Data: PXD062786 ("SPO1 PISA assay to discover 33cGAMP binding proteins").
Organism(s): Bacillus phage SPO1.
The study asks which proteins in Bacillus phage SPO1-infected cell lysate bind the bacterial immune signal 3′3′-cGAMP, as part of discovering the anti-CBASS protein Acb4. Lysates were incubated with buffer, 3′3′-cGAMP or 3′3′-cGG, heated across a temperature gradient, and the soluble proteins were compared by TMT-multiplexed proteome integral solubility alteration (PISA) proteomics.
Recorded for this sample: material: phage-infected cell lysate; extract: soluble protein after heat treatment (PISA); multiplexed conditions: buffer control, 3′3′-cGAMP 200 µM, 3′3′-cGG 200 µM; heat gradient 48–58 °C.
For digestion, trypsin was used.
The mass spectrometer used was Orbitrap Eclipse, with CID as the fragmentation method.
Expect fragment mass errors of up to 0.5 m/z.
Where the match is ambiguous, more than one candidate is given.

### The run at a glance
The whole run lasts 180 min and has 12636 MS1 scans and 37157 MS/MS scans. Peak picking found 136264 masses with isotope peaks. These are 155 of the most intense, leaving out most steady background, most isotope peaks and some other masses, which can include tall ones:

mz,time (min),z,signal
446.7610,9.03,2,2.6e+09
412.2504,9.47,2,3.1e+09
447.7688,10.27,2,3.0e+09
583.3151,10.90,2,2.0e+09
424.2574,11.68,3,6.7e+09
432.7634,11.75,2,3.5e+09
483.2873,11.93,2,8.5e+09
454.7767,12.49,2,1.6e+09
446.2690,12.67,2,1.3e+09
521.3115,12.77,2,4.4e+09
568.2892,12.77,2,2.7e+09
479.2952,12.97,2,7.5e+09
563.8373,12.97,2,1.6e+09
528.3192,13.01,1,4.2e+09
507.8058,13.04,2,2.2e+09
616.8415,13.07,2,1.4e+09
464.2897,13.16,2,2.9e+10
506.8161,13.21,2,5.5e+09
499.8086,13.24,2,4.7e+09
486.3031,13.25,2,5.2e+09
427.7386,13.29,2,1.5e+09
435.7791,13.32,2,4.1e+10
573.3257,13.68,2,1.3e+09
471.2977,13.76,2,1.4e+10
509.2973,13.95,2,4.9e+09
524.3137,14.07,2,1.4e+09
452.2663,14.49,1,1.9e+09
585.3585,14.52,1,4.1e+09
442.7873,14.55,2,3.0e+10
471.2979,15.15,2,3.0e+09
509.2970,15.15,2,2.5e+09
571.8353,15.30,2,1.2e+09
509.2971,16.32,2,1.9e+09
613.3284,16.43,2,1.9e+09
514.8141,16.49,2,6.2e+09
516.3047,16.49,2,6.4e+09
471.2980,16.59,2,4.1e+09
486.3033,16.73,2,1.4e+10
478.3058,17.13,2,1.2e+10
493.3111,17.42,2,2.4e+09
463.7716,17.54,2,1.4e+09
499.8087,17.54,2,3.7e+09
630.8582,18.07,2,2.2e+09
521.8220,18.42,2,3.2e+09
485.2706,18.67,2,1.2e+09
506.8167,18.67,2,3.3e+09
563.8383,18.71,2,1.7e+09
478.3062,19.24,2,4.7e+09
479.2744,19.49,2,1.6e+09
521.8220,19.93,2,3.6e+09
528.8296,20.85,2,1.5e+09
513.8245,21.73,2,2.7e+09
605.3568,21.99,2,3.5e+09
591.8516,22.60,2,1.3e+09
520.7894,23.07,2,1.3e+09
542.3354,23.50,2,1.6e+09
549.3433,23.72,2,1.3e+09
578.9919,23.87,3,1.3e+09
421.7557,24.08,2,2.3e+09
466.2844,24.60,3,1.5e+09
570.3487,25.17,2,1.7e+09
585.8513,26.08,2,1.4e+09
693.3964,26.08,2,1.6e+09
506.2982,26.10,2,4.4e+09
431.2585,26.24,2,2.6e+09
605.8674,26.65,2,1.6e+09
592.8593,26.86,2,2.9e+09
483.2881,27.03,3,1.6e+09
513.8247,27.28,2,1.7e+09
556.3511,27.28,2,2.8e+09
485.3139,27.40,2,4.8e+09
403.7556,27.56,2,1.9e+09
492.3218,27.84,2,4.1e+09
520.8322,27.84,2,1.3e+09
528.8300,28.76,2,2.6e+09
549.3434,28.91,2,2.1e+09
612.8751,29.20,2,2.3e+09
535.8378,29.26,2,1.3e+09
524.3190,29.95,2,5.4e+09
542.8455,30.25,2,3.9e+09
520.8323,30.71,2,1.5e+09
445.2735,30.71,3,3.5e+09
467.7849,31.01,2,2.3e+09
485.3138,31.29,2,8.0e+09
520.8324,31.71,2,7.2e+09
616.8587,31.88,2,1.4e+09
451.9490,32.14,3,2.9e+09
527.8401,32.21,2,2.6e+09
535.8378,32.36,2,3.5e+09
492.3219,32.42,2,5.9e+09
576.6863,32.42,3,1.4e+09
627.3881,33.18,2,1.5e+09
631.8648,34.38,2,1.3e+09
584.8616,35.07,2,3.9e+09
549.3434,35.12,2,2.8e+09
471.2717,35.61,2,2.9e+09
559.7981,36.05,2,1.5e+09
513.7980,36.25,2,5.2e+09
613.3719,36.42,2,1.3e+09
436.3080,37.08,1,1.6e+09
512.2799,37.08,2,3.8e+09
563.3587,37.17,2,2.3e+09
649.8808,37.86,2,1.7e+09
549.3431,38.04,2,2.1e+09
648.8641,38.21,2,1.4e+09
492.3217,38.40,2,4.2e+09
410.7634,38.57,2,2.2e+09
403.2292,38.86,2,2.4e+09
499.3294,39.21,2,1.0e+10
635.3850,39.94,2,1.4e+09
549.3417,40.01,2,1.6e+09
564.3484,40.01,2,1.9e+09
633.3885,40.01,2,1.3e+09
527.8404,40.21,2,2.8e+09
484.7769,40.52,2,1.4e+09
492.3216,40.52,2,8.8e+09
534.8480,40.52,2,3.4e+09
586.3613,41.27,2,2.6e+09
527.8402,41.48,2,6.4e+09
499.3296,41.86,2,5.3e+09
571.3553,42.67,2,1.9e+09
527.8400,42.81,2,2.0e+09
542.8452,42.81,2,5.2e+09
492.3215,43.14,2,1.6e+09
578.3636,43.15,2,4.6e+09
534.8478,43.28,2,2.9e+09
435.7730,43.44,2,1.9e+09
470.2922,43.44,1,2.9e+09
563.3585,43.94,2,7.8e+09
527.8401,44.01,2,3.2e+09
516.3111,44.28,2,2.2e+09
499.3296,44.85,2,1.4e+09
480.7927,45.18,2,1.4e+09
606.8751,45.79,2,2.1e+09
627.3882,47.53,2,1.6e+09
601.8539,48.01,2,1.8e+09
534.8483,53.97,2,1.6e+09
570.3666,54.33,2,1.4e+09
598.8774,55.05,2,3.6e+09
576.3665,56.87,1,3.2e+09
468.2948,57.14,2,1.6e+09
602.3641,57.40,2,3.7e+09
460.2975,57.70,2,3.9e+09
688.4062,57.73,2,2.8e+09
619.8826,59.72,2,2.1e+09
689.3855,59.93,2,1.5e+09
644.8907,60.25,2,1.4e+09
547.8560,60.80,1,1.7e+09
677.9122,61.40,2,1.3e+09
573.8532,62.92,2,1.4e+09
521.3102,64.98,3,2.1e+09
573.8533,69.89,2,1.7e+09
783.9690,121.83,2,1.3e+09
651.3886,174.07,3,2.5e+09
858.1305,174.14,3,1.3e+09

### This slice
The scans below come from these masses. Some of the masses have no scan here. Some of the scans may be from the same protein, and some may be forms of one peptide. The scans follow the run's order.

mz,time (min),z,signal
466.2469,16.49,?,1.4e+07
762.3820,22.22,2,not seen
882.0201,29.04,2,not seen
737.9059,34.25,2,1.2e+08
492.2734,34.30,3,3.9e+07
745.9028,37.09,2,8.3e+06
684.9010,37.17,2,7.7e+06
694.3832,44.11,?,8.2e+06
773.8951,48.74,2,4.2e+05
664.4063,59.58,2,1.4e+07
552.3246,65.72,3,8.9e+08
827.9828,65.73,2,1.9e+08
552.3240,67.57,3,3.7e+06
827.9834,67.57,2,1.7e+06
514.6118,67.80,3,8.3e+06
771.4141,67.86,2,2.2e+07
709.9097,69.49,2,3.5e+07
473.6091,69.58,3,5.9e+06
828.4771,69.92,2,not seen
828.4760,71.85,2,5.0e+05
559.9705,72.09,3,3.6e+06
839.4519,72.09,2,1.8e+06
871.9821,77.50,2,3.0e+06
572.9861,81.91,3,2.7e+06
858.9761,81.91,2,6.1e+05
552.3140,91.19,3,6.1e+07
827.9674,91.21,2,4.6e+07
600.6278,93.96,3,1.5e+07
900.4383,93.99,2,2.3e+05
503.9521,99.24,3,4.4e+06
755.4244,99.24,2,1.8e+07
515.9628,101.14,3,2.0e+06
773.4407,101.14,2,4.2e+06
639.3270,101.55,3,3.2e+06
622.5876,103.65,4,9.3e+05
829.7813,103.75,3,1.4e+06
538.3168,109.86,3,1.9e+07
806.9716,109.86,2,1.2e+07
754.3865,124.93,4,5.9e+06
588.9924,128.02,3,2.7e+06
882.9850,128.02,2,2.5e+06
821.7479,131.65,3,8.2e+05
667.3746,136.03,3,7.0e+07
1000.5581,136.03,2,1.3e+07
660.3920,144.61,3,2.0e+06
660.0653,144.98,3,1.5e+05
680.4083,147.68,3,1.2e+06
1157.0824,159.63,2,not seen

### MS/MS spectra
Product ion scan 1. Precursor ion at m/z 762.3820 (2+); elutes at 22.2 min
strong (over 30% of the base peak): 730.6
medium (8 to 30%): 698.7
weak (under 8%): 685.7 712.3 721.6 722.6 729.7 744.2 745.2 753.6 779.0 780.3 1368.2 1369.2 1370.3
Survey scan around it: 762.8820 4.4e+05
Assignment: (tmtpro)-TEEDM(ox)M(ox)K(tmtpro)
Conf.: 0.60
Fragment annotation: 745.2 -> y(3) +M(ox)M(ox)K(tmtpro)

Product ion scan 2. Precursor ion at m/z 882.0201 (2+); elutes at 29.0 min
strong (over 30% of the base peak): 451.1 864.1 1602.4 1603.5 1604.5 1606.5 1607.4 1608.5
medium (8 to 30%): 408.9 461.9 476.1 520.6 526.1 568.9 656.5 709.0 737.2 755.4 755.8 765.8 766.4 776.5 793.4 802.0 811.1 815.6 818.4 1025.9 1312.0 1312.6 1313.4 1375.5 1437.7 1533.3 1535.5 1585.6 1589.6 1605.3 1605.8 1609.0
Assignment: no peptide assigned

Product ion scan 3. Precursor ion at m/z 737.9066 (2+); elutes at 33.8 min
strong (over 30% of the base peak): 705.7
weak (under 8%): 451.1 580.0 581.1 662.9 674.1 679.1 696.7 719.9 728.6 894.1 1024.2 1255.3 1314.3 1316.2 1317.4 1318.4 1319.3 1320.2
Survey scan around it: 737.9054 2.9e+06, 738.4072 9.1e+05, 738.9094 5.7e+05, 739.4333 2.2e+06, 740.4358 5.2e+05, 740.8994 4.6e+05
Assignment: (tmtpro)-M(ox)ETNVEK(tmtpro)
Conf.: 0.90
Fragment annotation: 451.1 -> y(1) +K(tmtpro), 580.0 -> y(2) +E, 1024.2 -> b(6)

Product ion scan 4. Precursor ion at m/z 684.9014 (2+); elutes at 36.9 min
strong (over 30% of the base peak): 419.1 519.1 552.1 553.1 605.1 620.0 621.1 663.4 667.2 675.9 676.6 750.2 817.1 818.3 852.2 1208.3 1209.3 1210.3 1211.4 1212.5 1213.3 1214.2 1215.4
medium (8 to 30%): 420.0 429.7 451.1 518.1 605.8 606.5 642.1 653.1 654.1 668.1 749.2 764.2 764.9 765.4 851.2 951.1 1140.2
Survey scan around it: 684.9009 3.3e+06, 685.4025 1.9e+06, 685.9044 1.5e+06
Assignment: (tmtpro)-NVSPDTK(tmtpro)
Conf.: 0.99
Fragment annotation: 451.1 -> y(1) +K(tmtpro), 552.1 -> y(2) +T, 667.2 -> y(3) +D, 764.2 -> y(4) +P, 851.2 -> y(5) +S, 419.1 -> b(1) +(tmtpro)-N, 518.1 -> b(2) +V, 605.1 -> b(3) +S, 817.1 -> b(5) +PD, 675.9 -> precursor-H2O²⁺, 420.0 -> b(1) isotope, 668.1 -> y(3) isotope

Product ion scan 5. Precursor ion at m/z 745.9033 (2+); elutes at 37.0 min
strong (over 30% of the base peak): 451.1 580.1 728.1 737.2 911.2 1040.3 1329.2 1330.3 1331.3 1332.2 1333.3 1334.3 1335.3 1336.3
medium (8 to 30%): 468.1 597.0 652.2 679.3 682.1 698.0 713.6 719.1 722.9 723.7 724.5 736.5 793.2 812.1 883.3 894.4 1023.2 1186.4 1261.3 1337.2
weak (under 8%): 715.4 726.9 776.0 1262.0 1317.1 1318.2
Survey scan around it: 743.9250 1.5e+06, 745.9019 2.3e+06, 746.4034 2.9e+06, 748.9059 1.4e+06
Against scan 3, the neutral mass is about 15.99 Da heavier. Recurring here: that scan's y(1) and y(2). Moved by the same mass: that scan's b(6) to 1040.3.
Assignment: (tmtpro)-M(diox)ETNVEK(tmtpro)
Conf.: 0.90
Fragment annotation: 451.1 -> y(1) +K(tmtpro), 580.1 -> y(2) +E, 679.3 -> y(3) +V, 793.2 -> y(4) +N, 894.4 -> y(5) +T, 468.1 -> b(1) +(tmtpro)-M(diox), 597.0 -> b(2) +E, 698.0 -> b(3) +T, 812.1 -> b(4) +N, 911.2 -> b(5) +V, 1040.3 -> b(6) +E, 883.3 -> a(5), 1023.2 -> y(6) or b(6)-NH3, 736.5 -> precursor-H2O²⁺

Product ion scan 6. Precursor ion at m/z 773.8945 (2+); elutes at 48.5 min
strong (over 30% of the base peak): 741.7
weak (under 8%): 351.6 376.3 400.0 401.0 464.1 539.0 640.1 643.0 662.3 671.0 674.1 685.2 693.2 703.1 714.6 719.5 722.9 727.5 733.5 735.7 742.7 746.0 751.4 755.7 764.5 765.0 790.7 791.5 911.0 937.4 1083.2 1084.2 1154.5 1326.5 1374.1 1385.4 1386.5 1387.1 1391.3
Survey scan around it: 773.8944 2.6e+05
Assignment: (tmtpro)-AYTTVAGDAM(ox)AR
Conf.: 0.85
Fragment annotation: 464.1 -> y(4), 741.7 -> b(4), 1083.2 -> b(8), 765.0 -> precursor-H2O²⁺, 742.7 -> b(4) isotope, 1084.2 -> b(8) isotope

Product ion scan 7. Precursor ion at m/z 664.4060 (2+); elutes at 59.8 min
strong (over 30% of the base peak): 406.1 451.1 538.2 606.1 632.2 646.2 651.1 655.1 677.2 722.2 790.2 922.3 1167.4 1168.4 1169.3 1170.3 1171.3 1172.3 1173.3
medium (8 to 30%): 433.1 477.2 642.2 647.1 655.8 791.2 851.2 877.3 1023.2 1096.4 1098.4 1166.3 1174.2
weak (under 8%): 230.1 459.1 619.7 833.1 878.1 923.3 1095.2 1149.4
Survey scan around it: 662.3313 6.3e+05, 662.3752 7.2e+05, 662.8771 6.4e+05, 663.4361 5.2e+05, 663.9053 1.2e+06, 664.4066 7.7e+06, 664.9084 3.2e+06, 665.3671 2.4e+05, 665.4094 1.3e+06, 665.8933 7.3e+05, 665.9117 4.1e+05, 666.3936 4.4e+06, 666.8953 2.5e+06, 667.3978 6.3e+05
Assignment: (tmtpro)-TAEALSK(tmtpro)
Conf.: 0.99
Fragment annotation: 451.1 -> y(1) +K(tmtpro), 538.2 -> y(2) +S, 651.1 -> y(3) +L, 722.2 -> y(4) +A, 851.2 -> y(5) +E, 922.3 -> y(6) +A, 406.1 -> b(1) +(tmtpro)-T, 477.2 -> b(2) +A, 606.1 -> b(3) +E, 677.2 -> b(4) +A, 790.2 -> b(5) +L, 877.3 -> b(6) +S, 433.1 -> y(1)-H2O, 833.1 -> y(5)-H2O, 459.1 -> b(2)-H2O, 655.1 -> precursor-H2O²⁺, 791.2 -> b(5) isotope, 878.1 -> b(6) isotope, 923.3 -> y(6) isotope

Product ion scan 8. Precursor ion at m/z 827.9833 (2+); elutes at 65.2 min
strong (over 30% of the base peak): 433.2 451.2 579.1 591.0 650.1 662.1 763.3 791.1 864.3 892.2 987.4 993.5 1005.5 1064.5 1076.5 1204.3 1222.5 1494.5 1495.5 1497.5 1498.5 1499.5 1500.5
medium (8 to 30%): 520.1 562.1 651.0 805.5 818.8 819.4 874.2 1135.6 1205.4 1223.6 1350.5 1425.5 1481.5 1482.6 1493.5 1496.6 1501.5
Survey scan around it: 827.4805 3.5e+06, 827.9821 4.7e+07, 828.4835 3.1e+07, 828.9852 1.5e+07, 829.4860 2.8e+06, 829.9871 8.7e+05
Assignment: (tmtpro)-QSAAETIAQK(tmtpro)
Conf.: 0.99
Fragment annotation: 451.2 -> y(1) +K(tmtpro), 579.1 -> y(2) +Q, 650.1 -> y(3) +A, 763.3 -> y(4) +I, 864.3 -> y(5) +T, 993.5 -> y(6) +E, 1064.5 -> y(7) +A, 1135.6 -> y(8) +A, 1222.5 -> y(9) +S, 520.1 -> b(2) +(tmtpro)-QS, 591.0 -> b(3) +A, 662.1 -> b(4) +A, 791.1 -> b(5) +E, 892.2 -> b(6) +T, 1005.5 -> b(7) +I, 1076.5 -> b(8) +A, 1204.3 -> b(9) +Q, 562.1 -> y(2)-NH3, 874.2 -> b(6)-H2O, 987.4 -> b(7)-H2O, 433.2 -> b(1) or y(1)-H2O, 818.8 -> precursor-H2O²⁺, 651.0 -> y(3) isotope, 1205.4 -> b(9) isotope, 1223.6 -> y(9) isotope

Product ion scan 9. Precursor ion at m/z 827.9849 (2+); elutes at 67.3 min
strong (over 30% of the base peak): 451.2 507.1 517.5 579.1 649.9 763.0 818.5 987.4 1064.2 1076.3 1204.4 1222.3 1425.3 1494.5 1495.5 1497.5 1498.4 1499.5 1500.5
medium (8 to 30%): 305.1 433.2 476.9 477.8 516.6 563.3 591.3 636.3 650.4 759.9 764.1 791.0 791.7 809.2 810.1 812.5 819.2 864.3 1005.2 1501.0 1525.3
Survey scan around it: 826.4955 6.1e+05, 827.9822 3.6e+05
Same precursor as scan 8, but 2 min later. Recurring here: that scan's b(8), b(9), y(1), y(2), y(3), y(5), y(7) and y(9).
Assignment: (tmtpro)-QSAAETIAQK(tmtpro)
Conf.: 0.99
Fragment annotation: 451.2 -> y(1) +K(tmtpro), 579.1 -> y(2) +Q, 650.4 -> y(3) +A, 864.3 -> y(5) +TI, 1064.2 -> y(7) +AE, 1222.3 -> y(9) +SA, 591.3 -> b(3) +(tmtpro)-QSA, 791.0 -> b(5) +AE, 1005.2 -> b(7) +TI, 1076.3 -> b(8) +A, 1204.4 -> b(9) +Q, 563.3 -> a(3), 818.5 -> precursor-H2O²⁺

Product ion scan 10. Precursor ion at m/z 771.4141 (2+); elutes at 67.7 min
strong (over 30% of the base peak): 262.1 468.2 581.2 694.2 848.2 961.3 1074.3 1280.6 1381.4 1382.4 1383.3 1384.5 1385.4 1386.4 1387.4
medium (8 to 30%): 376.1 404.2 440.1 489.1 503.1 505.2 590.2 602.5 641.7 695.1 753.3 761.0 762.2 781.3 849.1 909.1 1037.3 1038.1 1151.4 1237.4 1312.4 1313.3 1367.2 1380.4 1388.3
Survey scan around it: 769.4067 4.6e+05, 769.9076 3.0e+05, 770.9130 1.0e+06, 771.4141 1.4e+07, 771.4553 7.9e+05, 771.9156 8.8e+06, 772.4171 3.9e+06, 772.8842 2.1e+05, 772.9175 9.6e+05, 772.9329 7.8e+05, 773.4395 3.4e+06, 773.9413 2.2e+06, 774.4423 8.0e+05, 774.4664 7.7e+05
Assignment: (tmtpro)-YLLSQQGGESR
Conf.: 0.99
Fragment annotation: 262.1 -> y(2) +SR, 505.2 -> y(5) +GGE, 761.0 -> y(7) +QQ, 848.2 -> y(8) +S, 961.3 -> y(9) +L, 1074.3 -> y(10) +L, 468.2 -> b(1) +(tmtpro)-Y, 581.2 -> b(2) +L, 694.2 -> b(3) +L, 781.3 -> b(4) +S, 1037.3 -> b(6) +QQ, 1151.4 -> b(8) +GG, 1280.6 -> b(9) +E, 440.1 -> a(1), 753.3 -> a(4), 762.2 -> precursor-H2O²⁺, 695.1 -> b(3) isotope, 849.1 -> y(8) isotope

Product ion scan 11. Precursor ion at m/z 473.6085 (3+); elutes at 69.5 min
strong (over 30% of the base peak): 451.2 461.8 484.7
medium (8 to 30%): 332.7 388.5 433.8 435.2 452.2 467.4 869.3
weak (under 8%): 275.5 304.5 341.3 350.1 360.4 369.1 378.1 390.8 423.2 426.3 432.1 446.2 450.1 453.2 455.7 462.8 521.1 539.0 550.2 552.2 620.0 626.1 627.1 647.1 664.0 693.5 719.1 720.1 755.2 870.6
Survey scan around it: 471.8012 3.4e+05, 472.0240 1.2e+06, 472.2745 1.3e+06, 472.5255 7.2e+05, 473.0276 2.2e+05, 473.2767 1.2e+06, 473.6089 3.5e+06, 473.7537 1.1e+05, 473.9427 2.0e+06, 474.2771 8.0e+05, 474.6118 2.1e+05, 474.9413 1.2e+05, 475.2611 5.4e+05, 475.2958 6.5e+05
Assignment: (tmtpro)-SFSENVK(tmtpro)
Conf.: 0.95
Fragment annotation: 451.2 -> y(1) +K(tmtpro), 550.2 -> y(2) +V, 275.5 -> y(2)²⁺, 332.7 -> y(3)²⁺ +N, 539.0 -> b(2) +(tmtpro)-SF, 626.1 -> b(3) +S, 755.2 -> b(4) +E, 378.1 -> b(4)²⁺, 869.3 -> b(5) +N, 435.2 -> b(5)²⁺, 484.7 -> b(6)²⁺ +V, 369.1 -> b(4)-H2O²⁺, 388.5 -> y(4)-NH3²⁺ or y(4)-H2O²⁺, 467.4 -> precursor-H2O³⁺, 452.2 -> y(1) isotope, 627.1 -> b(3) isotope

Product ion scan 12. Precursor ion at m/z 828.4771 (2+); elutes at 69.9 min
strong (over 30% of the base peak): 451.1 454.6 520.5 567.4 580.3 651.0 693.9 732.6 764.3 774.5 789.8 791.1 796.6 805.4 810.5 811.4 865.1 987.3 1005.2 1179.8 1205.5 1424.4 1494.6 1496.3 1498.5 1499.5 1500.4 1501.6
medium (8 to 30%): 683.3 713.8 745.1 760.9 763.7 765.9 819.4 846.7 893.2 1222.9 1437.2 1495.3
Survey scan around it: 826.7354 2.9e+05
Assignment: unassigned

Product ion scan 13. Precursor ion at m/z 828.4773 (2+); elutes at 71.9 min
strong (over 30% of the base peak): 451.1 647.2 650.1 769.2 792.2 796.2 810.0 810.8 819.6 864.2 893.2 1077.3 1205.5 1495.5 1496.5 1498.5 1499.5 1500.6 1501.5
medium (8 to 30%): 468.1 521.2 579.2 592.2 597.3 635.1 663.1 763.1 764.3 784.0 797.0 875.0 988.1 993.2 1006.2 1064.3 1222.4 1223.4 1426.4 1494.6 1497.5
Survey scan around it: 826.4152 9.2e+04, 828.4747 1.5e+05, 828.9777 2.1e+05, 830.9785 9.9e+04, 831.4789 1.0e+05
Against scan 9, this peptide measures about 0.98 Da heavier. The peaks in common include that scan's y(1), y(2), y(3), y(5), y(7) and y(9).
Assignment: (tmtpro)-Q(deam)SAAETIAQK(tmtpro)
Conf.: 0.98
Fragment annotation: 451.1 -> y(1) +K(tmtpro), 579.2 -> y(2) +Q, 650.1 -> y(3) +A, 763.1 -> y(4) +I, 864.2 -> y(5) +T, 993.2 -> y(6) +E, 1064.3 -> y(7) +A, 1222.4 -> y(9) +SA, 521.2 -> b(2) +(tmtpro)-Q(deam)S, 592.2 -> b(3) +A, 663.1 -> b(4) +A, 792.2 -> b(5) +E, 893.2 -> b(6) +T, 1006.2 -> b(7) +I, 1077.3 -> b(8) +A, 1205.5 -> b(9) +Q, 635.1 -> a(4), 819.6 -> precursor-H2O²⁺, 1223.4 -> y(9) isotope

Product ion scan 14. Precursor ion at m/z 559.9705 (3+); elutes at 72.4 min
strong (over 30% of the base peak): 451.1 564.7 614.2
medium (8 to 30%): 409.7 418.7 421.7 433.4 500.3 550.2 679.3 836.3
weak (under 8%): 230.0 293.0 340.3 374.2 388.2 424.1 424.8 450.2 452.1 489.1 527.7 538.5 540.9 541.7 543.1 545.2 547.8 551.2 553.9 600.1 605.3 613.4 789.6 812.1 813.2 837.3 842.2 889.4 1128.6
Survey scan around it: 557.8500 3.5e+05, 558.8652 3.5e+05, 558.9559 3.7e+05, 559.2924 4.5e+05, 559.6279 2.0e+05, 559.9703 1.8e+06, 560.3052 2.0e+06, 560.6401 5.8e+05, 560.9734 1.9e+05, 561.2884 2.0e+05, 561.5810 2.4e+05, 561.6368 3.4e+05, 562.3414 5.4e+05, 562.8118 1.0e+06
Assignment: (tmtpro)-PEM(ox)SAYEVK(tmtpro)
Conf.: 0.99
Fragment annotation: 451.1 -> y(1) +K(tmtpro), 550.2 -> y(2) +V, 679.3 -> y(3) +E, 340.3 -> y(3)²⁺, 842.2 -> y(4) +Y, 421.7 -> y(4)²⁺, 836.3 -> b(5), 418.7 -> b(5)²⁺, 500.3 -> b(6)²⁺ +Y, 564.7 -> b(7)²⁺ +E, 614.2 -> b(8)²⁺ +V, 409.7 -> b(5)-H2O²⁺, 605.3 -> b(8)-H2O²⁺, 553.9 -> precursor-H2O³⁺, 452.1 -> y(1) isotope, 551.2 -> y(2) isotope, 837.3 -> b(5) isotope

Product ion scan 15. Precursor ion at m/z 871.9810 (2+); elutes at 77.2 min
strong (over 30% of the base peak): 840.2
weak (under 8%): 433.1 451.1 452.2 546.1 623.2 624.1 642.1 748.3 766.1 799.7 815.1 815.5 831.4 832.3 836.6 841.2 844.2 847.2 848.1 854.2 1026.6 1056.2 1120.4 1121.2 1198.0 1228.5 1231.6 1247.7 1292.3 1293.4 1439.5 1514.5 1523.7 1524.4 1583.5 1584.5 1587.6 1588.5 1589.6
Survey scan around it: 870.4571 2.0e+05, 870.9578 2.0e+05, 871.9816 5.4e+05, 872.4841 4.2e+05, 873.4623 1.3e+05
Assignment: no reliable match

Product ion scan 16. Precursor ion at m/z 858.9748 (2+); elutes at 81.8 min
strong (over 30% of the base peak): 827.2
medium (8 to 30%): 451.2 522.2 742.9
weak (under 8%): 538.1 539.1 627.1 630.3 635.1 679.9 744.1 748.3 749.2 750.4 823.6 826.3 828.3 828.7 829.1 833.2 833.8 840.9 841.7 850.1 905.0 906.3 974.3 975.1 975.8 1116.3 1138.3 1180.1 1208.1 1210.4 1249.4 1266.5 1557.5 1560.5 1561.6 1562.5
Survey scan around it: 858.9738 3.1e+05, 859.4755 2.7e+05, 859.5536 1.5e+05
Assignment: (tmtpro)-M(ox)QYPEPISK(tmtpro)
Conf.: 0.90
Fragment annotation: 451.2 -> y(1) +K(tmtpro), 538.1 -> y(2) +S, 748.3 -> y(4) +PI, 974.3 -> y(6) +PE, 742.9 -> b(3) +(tmtpro)-M(ox)QY, 1266.5 -> b(8), 1249.4 -> b(8)-NH3, 744.1 -> b(3) isotope

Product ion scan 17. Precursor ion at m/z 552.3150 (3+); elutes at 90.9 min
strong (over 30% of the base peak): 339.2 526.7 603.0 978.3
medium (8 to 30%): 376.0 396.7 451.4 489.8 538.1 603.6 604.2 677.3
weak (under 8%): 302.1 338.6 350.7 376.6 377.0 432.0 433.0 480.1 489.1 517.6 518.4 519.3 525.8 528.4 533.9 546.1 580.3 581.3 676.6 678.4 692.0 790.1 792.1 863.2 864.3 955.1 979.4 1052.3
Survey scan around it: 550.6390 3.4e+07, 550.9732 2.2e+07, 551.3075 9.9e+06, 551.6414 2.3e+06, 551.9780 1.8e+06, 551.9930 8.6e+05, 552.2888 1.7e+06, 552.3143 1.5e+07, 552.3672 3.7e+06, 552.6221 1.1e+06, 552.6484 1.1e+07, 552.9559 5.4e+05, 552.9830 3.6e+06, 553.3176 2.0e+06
Assignment: (tmtpro)-NAIPYDPEK(tmtpro)
Conf.: 0.99
Fragment annotation: 580.3 -> y(2) +EK(tmtpro), 677.3 -> y(3) +P, 339.2 -> y(3)²⁺, 792.1 -> y(4) +D, 396.7 -> y(4)²⁺, 1052.3 -> y(6) +PY, 526.7 -> y(6)²⁺, 350.7 -> b(4)²⁺, 863.2 -> b(5) +Y, 432.0 -> b(5)²⁺, 978.3 -> b(6) +D, 489.8 -> b(6)²⁺, 538.1 -> b(7)²⁺ +P, 517.6 -> y(6)-H2O²⁺, 603.0 -> b(3) or b(8)²⁺, 581.3 -> y(2) isotope, 678.4 -> y(3) isotope, 864.3 -> b(5) isotope, 979.4 -> b(6) isotope

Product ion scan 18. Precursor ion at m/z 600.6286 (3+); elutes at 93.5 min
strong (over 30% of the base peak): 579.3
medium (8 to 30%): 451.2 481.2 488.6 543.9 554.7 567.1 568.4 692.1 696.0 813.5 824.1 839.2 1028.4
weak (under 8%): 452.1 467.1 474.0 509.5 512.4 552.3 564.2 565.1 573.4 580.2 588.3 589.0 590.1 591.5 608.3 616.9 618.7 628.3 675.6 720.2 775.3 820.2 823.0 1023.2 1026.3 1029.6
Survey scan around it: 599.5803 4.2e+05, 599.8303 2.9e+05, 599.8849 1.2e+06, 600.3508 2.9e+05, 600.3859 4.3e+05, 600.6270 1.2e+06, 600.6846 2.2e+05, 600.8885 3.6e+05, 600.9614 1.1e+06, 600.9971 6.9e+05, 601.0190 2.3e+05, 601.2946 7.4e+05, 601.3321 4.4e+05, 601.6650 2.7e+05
Assignment: (tmtpro)-FDEQHFAM(ox)IGER
Conf.: 0.99
Fragment annotation: 474.0 -> y(4), 692.1 -> y(6) +AM(ox), 839.2 -> y(7) +F, 488.6 -> y(8)²⁺ +H, 567.1 -> b(2) +(tmtpro)-FD, 696.0 -> b(3) +E, 824.1 -> b(4) +Q, 481.2 -> b(5)²⁺ +H, 554.7 -> b(6)²⁺ +F, 590.1 -> b(7)²⁺ +A, 720.2 -> b(9)²⁺ +M(ox)I, 813.5 -> b(11)²⁺ +GE

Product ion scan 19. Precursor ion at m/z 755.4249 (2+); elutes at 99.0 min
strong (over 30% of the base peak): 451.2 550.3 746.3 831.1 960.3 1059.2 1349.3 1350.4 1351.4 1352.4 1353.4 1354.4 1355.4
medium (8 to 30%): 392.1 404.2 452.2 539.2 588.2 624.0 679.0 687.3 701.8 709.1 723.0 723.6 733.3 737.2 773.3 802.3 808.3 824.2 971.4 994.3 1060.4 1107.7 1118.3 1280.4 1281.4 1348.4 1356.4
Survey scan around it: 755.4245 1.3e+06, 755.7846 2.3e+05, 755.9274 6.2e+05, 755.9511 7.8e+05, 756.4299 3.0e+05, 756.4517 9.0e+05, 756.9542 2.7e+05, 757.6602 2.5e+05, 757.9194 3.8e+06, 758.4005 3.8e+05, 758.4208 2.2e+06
Assignment: (tmtpro)-SFYEEVK(tmtpro)
Conf.: 0.99
Fragment annotation: 451.2 -> y(1) +K(tmtpro), 550.3 -> y(2) +V, 808.3 -> y(4) +EE, 971.4 -> y(5) +Y, 1118.3 -> y(6) +F, 392.1 -> b(1) +(tmtpro)-S, 539.2 -> b(2) +F, 831.1 -> b(4) +YE, 960.3 -> b(5) +E, 1059.2 -> b(6) +V, 746.3 -> precursor-H2O²⁺, 452.2 -> y(1) isotope, 1060.4 -> b(6) isotope

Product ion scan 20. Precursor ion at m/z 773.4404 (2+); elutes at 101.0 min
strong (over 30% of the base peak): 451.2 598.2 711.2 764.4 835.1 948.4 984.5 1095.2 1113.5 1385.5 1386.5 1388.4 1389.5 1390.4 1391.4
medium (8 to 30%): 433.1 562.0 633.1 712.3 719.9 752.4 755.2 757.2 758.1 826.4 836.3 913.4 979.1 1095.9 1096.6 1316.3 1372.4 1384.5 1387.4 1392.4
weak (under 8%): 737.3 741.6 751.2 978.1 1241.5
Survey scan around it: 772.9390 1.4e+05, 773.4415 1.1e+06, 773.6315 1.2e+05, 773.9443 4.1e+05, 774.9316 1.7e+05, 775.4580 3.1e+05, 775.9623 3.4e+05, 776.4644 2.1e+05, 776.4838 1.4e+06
Assignment: (tmtpro)-QEASDLFK(tmtpro)
Conf.: 0.99
Fragment annotation: 451.2 -> y(1) +K(tmtpro), 598.2 -> y(2) +F, 711.2 -> y(3) +L, 826.4 -> y(4) +D, 913.4 -> y(5) +S, 984.5 -> y(6) +A, 1113.5 -> y(7) +E, 433.1 -> b(1) +(tmtpro)-Q, 562.0 -> b(2) +E, 633.1 -> b(3) +A, 835.1 -> b(5) +SD, 948.4 -> b(6) +L, 764.4 -> precursor-H2O²⁺, 712.3 -> y(3) isotope, 836.3 -> b(5) isotope

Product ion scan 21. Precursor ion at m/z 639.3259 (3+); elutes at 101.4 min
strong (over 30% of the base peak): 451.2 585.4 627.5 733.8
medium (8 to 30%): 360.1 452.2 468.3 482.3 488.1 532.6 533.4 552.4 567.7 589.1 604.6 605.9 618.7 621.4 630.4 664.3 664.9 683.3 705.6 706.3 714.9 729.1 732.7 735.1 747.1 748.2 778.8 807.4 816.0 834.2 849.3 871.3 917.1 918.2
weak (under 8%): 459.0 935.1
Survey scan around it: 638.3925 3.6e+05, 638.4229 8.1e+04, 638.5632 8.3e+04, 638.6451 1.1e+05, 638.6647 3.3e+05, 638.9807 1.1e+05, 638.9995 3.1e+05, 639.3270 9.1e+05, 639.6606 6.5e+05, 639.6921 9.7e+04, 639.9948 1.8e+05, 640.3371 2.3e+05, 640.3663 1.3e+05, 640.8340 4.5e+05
Assignment: (tmtpro)-SIDDLSFSGTTQGQR
Conf.: 0.99
Fragment annotation: 360.1 -> y(3) +GQR, 488.1 -> y(4) +Q, 589.1 -> y(5) +T, 747.1 -> y(7) +GT, 834.2 -> y(8) +S, 706.3 -> y(13)²⁺, 735.1 -> b(4), 935.1 -> b(6) +LS, 585.4 -> b(8)²⁺ +FS, 664.3 -> b(10)²⁺ +GT, 714.9 -> b(11)²⁺ +T, 778.8 -> b(12)²⁺ +Q, 807.4 -> b(13)²⁺ +G, 871.3 -> b(14)²⁺ +Q

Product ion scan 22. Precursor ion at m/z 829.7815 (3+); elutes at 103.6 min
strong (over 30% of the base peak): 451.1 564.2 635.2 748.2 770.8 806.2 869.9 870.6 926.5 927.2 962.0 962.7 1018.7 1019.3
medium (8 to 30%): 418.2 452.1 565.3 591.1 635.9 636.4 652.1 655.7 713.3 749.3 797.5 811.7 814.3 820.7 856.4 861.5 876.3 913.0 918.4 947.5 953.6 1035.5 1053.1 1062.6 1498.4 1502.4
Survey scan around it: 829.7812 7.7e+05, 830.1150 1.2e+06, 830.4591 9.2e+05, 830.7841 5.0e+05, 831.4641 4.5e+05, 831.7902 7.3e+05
Assignment: (tmtpro)-LPHGTQQDEDDAQLALK(tmtpro)
Conf.: 0.99
Fragment annotation: 451.1 -> y(1) +K(tmtpro), 564.2 -> y(2) +L, 635.2 -> y(3) +A, 748.2 -> y(4) +L, 876.3 -> y(5) +Q, 947.5 -> y(6) +A, 1062.6 -> y(7) +D, 1035.5 -> y(16)²⁺, 418.2 -> b(1) +(tmtpro)-L, 652.1 -> b(3) +PH, 591.1 -> b(8)²⁺, 655.7 -> b(9)²⁺ +E, 713.3 -> b(10)²⁺ +D, 770.8 -> b(11)²⁺ +D, 806.2 -> b(12)²⁺ +A, 870.6 -> b(13)²⁺ +Q, 927.2 -> b(14)²⁺ +L, 962.7 -> b(15)²⁺ +A, 1019.3 -> b(16)²⁺ +L, 953.6 -> b(15)-H2O²⁺, 452.1 -> y(1) isotope, 565.3 -> y(2) isotope, 749.3 -> y(4) isotope

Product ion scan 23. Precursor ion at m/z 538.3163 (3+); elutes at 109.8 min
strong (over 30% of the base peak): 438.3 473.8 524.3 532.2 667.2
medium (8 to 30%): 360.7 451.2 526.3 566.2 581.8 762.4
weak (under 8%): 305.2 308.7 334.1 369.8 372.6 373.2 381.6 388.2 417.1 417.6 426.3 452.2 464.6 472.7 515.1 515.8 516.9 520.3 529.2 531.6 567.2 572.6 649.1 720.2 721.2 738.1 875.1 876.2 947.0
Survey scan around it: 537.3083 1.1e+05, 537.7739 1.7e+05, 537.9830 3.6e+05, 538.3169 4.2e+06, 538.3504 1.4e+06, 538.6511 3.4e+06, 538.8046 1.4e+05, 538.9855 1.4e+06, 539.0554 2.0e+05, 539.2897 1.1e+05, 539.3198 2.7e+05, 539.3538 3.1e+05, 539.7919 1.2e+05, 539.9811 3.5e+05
Assignment: (tmtpro)-DLTQLATDK(tmtpro)
Conf.: 0.99
Fragment annotation: 451.2 -> y(1) +K(tmtpro), 566.2 -> y(2) +D, 667.2 -> y(3) +T, 334.1 -> y(3)²⁺, 369.8 -> y(4)²⁺ +A, 426.3 -> y(5)²⁺ +L, 762.4 -> b(4), 381.6 -> b(4)²⁺, 438.3 -> b(5)²⁺ +L, 473.8 -> b(6)²⁺ +A, 524.3 -> b(7)²⁺ +T, 581.8 -> b(8)²⁺ +D, 360.7 -> y(4)-H2O²⁺, 372.6 -> b(4)-H2O²⁺, 572.6 -> b(8)-H2O²⁺, 532.2 -> precursor-H2O³⁺, 452.2 -> y(1) isotope, 567.2 -> y(2) isotope

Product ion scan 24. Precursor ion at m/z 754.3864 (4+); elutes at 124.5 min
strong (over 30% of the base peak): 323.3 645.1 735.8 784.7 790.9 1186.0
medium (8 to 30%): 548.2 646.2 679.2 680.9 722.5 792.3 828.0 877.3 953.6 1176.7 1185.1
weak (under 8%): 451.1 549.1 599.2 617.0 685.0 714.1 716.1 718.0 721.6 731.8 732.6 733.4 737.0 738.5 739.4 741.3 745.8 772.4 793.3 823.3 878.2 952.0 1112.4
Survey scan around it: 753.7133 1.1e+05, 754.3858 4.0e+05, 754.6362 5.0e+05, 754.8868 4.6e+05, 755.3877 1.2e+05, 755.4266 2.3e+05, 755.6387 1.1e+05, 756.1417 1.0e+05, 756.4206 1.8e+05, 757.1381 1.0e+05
Assignment: (tmtpro)-SEM(ox)EELGM(ox)GGILAVNQGSTEPPK(tmtpro)
Conf.: 0.60
Fragment annotation: 451.1 -> y(1) +K(tmtpro), 548.2 -> y(2) +P, 645.1 -> y(3) +P, 323.3 -> y(3)²⁺, 680.9 -> y(10)²⁺, 716.1 -> y(11)²⁺ +A, 679.2 -> b(10)²⁺, 735.8 -> b(11)²⁺ +I, 792.3 -> b(12)²⁺ +L, 828.0 -> b(13)²⁺ +A, 877.3 -> b(14)²⁺ +V, 1186.0 -> b(20)²⁺, 1176.7 -> b(20)-H2O²⁺, 549.1 -> y(2) isotope, 646.2 -> y(3) isotope

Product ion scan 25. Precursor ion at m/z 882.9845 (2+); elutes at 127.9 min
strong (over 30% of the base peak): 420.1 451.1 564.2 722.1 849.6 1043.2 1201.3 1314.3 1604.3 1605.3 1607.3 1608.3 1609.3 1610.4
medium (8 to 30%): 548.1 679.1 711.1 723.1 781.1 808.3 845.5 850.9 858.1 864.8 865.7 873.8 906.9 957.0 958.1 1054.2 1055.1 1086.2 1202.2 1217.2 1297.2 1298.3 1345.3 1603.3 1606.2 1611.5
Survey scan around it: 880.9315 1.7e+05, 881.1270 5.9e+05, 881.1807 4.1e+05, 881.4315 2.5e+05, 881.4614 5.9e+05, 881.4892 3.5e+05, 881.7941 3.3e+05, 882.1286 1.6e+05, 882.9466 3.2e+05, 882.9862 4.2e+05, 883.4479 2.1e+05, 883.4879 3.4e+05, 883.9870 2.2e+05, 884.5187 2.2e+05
Assignment: (tmtpro)-DQYFVEDIK(tmtpro)
Conf.: 0.99
Fragment annotation: 451.1 -> y(1) +K(tmtpro), 564.2 -> y(2) +I, 679.1 -> y(3) +D, 808.3 -> y(4) +E, 1054.2 -> y(6) +FV, 1217.2 -> y(7) +Y, 1345.3 -> y(8) +Q, 420.1 -> b(1) +(tmtpro)-D, 548.1 -> b(2) +Q, 711.1 -> b(3) +Y, 858.1 -> b(4) +F, 1086.2 -> b(6) +VE, 1201.3 -> b(7) +D, 1314.3 -> b(8) +I, 1297.2 -> b(8)-NH3, 873.8 -> precursor-H2O²⁺, 1202.2 -> b(7) isotope, 1298.3 -> b(8)-NH3 isotope

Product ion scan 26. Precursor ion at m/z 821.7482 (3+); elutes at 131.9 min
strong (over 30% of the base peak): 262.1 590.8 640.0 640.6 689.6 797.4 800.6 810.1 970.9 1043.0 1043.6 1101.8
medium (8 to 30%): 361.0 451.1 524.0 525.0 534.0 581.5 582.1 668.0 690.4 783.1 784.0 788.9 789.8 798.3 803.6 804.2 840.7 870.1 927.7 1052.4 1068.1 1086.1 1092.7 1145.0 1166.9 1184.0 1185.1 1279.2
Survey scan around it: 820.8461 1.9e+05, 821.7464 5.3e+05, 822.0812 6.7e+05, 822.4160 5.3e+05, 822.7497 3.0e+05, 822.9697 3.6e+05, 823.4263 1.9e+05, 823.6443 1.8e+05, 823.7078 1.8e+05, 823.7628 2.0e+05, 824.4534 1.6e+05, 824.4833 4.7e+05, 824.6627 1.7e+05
Assignment: (tmtpro)-FVNEGDTLVVNTSDGSYVSR
Conf.: 0.90
Fragment annotation: 262.1 -> y(2) +SR, 361.0 -> y(3) +V, 524.0 -> y(4) +Y, 668.0 -> y(6) +GS, 783.1 -> y(7) +D, 870.1 -> y(8) +S, 590.8 -> b(8)²⁺, 689.6 -> b(10)²⁺ +VV, 797.4 -> b(12)²⁺ +NT, 840.7 -> b(13)²⁺ +S, 970.9 -> b(16)²⁺ +DGS, 1052.4 -> b(17)²⁺ +Y, 1101.8 -> b(18)²⁺ +V, 1145.0 -> b(19)²⁺ +S, 1043.0 -> b(17)-H2O²⁺

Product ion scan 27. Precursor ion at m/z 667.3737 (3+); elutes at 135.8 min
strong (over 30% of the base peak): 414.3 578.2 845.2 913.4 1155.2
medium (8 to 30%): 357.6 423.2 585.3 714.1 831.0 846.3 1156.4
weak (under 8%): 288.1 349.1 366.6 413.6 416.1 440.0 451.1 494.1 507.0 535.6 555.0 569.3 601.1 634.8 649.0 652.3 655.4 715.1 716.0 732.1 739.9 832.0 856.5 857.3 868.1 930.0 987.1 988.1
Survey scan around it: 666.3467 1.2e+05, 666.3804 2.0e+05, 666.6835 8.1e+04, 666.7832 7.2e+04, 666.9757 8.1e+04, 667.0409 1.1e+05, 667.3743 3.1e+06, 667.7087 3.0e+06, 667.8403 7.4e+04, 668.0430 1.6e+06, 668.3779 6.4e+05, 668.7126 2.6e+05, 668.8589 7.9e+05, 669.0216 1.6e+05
Assignment: (tmtpro)-INVTIPAGVDDGQQLR
Conf.: 0.99
Fragment annotation: 601.1 -> y(5), 716.0 -> y(6) +D, 831.0 -> y(7) +D, 930.0 -> y(8) +V, 987.1 -> y(9) +G, 494.1 -> y(9)²⁺, 1155.2 -> y(11) +PA, 578.2 -> y(11)²⁺, 634.8 -> y(12)²⁺ +I, 732.1 -> b(4), 845.2 -> b(5) +I, 423.2 -> b(5)²⁺, 535.6 -> b(8)²⁺ +PAG, 585.3 -> b(9)²⁺ +V, 913.4 -> b(15)²⁺, 714.1 -> b(4)-H2O, 832.0 -> y(7) isotope, 846.3 -> b(5) isotope, 988.1 -> y(9) isotope, 1156.4 -> y(11) isotope

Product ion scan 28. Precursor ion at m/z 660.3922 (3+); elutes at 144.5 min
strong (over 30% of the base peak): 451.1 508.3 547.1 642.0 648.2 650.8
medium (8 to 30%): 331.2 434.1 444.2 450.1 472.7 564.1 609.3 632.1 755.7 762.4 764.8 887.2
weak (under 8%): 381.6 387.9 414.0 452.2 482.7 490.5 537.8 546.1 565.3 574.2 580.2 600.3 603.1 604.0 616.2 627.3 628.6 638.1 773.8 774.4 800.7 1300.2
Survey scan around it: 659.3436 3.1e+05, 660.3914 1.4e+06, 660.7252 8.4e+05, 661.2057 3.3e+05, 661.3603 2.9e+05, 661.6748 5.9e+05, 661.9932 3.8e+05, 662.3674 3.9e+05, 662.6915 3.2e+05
Assignment: (tmtpro)-DAVAIIGAN(deam)STPLK(tmtpro)
Conf.: 0.90
Fragment annotation: 451.1 -> y(1) +K(tmtpro), 564.1 -> y(2) +L, 762.4 -> y(4) +TP, 381.6 -> y(4)²⁺, 482.7 -> y(6)²⁺ +N(deam)S, 547.1 -> y(8)²⁺ +GA, 603.1 -> y(9)²⁺ +I, 774.4 -> b(5), 887.2 -> b(6) +I, 444.2 -> b(6)²⁺, 472.7 -> b(7)²⁺ +G, 508.3 -> b(8)²⁺ +A, 609.3 -> b(10)²⁺ +N(deam)S, 764.8 -> b(13)²⁺ +TPL, 434.1 -> y(1)-NH3, 537.8 -> y(8)-H2O²⁺, 600.3 -> b(10)-H2O²⁺, 755.7 -> b(13)-H2O²⁺, 331.2 -> y(3)²⁺ or b(4)²⁺, 650.8 -> b(11)-H2O²⁺ or y(10)-H2O²⁺, 452.2 -> y(1) isotope

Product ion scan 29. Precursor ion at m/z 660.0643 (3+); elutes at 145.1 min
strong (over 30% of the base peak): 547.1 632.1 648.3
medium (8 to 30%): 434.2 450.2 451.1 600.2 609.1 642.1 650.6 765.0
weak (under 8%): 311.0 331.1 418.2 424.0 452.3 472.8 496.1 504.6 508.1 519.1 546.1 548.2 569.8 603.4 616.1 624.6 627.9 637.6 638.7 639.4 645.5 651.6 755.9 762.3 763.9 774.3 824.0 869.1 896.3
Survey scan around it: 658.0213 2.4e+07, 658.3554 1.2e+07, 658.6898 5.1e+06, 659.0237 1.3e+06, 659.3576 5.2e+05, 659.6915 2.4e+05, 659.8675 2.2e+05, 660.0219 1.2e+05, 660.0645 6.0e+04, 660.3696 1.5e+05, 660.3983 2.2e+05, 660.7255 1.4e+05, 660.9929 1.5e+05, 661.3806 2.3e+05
Assignment: (tmtpro)-DAVAIIGANSTPLK(tmtpro)
Conf.: 0.90
Fragment annotation: 609.1 -> b(10)²⁺, 434.2 -> y(1)-NH3, 600.2 -> b(10)-H2O²⁺ or b(10)-NH3²⁺, 650.6 -> b(11)-H2O²⁺ or y(10)-H2O²⁺

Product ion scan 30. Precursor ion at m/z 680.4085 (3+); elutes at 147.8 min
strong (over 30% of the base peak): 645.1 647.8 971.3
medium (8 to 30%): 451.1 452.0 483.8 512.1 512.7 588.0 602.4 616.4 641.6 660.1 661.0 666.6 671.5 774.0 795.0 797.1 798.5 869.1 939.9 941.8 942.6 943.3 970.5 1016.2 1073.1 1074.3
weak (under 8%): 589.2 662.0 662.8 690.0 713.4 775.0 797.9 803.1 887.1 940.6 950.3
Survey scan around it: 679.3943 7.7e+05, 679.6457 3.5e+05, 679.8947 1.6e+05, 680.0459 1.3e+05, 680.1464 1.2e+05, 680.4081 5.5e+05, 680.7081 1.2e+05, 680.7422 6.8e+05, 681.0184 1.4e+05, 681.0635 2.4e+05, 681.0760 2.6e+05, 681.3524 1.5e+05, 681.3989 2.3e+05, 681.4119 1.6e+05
Assignment: (tmtpro)-AIGDIIEGPPLAHK(tmtpro)
Conf.: 0.99
Fragment annotation: 451.1 -> y(1) +K(tmtpro), 588.0 -> y(2) +H, 512.1 -> y(7)²⁺, 690.0 -> y(10)²⁺ +IIE, 661.0 -> b(4), 887.1 -> b(6) +II, 1016.2 -> b(7) +E, 1073.1 -> b(8) +G, 795.0 -> b(13)²⁺, 869.1 -> y(5) or b(6)-H2O, 589.2 -> y(2) isotope

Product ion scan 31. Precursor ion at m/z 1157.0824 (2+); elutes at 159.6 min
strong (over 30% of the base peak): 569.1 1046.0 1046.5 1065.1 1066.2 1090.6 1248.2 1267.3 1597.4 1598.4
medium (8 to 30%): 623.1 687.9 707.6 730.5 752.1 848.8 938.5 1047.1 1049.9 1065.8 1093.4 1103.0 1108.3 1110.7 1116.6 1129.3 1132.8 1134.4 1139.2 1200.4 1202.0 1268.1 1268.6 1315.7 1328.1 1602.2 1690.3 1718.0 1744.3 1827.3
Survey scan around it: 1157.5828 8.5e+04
Assignment: none found

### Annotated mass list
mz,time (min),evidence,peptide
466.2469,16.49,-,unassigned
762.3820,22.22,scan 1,(tmtpro)-TEEDM(ox)M(ox)K(tmtpro) (uncertain)
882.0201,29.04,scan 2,unassigned
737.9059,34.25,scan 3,(tmtpro)-M(ox)ETNVEK(tmtpro)
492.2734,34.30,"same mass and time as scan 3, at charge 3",(tmtpro)-M(ox)ETNVEK(tmtpro)
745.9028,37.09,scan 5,(tmtpro)-M(diox)ETNVEK(tmtpro)
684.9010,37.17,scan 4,(tmtpro)-NVSPDTK(tmtpro)
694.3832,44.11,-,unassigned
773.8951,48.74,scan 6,(tmtpro)-AYTTVAGDAM(ox)AR
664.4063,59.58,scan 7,(tmtpro)-TAEALSK(tmtpro)
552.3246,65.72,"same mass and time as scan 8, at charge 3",(tmtpro)-QSAAETIAQK(tmtpro)
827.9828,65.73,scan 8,(tmtpro)-QSAAETIAQK(tmtpro)
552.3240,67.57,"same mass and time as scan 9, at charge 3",(tmtpro)-QSAAETIAQK(tmtpro)
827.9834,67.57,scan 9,(tmtpro)-QSAAETIAQK(tmtpro)
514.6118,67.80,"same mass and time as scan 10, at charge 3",(tmtpro)-YLLSQQGGESR
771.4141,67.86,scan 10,(tmtpro)-YLLSQQGGESR
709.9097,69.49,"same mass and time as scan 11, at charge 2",(tmtpro)-SFSENVK(tmtpro)
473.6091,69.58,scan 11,(tmtpro)-SFSENVK(tmtpro)
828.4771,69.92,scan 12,unassigned
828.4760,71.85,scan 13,(tmtpro)-Q(deam)SAAETIAQK(tmtpro)
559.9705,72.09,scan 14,(tmtpro)-PEM(ox)SAYEVK(tmtpro)
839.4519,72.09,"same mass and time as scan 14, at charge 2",(tmtpro)-PEM(ox)SAYEVK(tmtpro)
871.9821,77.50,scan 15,unassigned
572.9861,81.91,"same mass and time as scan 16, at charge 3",(tmtpro)-M(ox)QYPEPISK(tmtpro)
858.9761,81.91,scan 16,(tmtpro)-M(ox)QYPEPISK(tmtpro)
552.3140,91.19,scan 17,(tmtpro)-NAIPYDPEK(tmtpro)
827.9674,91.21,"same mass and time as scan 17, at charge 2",(tmtpro)-NAIPYDPEK(tmtpro)
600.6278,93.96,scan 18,(tmtpro)-FDEQHFAM(ox)IGER
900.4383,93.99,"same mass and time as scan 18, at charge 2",(tmtpro)-FDEQHFAM(ox)IGER
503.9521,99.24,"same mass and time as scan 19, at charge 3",(tmtpro)-SFYEEVK(tmtpro)
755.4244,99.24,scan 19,(tmtpro)-SFYEEVK(tmtpro)
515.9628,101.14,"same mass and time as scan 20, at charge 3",(tmtpro)-QEASDLFK(tmtpro)
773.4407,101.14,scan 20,(tmtpro)-QEASDLFK(tmtpro)
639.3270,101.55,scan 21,(tmtpro)-SIDDLSFSGTTQGQR
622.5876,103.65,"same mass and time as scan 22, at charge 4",(tmtpro)-LPHGTQQDEDDAQLALK(tmtpro)
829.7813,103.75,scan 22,(tmtpro)-LPHGTQQDEDDAQLALK(tmtpro)
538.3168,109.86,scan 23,(tmtpro)-DLTQLATDK(tmtpro)
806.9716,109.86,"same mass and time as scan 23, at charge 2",(tmtpro)-DLTQLATDK(tmtpro)
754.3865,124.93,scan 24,(tmtpro)-SEM(ox)EELGM(ox)GGILAVNQGSTEPPK(tmtpro) (uncertain)
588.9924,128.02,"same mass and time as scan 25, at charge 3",(tmtpro)-DQYFVEDIK(tmtpro)
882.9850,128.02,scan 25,(tmtpro)-DQYFVEDIK(tmtpro)
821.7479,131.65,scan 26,(tmtpro)-FVNEGDTLVVNTSDGSYVSR
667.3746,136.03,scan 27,(tmtpro)-INVTIPAGVDDGQQLR
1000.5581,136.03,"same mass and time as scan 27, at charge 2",(tmtpro)-INVTIPAGVDDGQQLR
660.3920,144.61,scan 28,(tmtpro)-DAVAIIGAN(deam)STPLK(tmtpro)
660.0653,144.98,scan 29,(tmtpro)-DAVAIIGANSTPLK(tmtpro)
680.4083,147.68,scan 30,(tmtpro)-AIGDIIEGPPLAHK(tmtpro)
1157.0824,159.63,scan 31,unassigned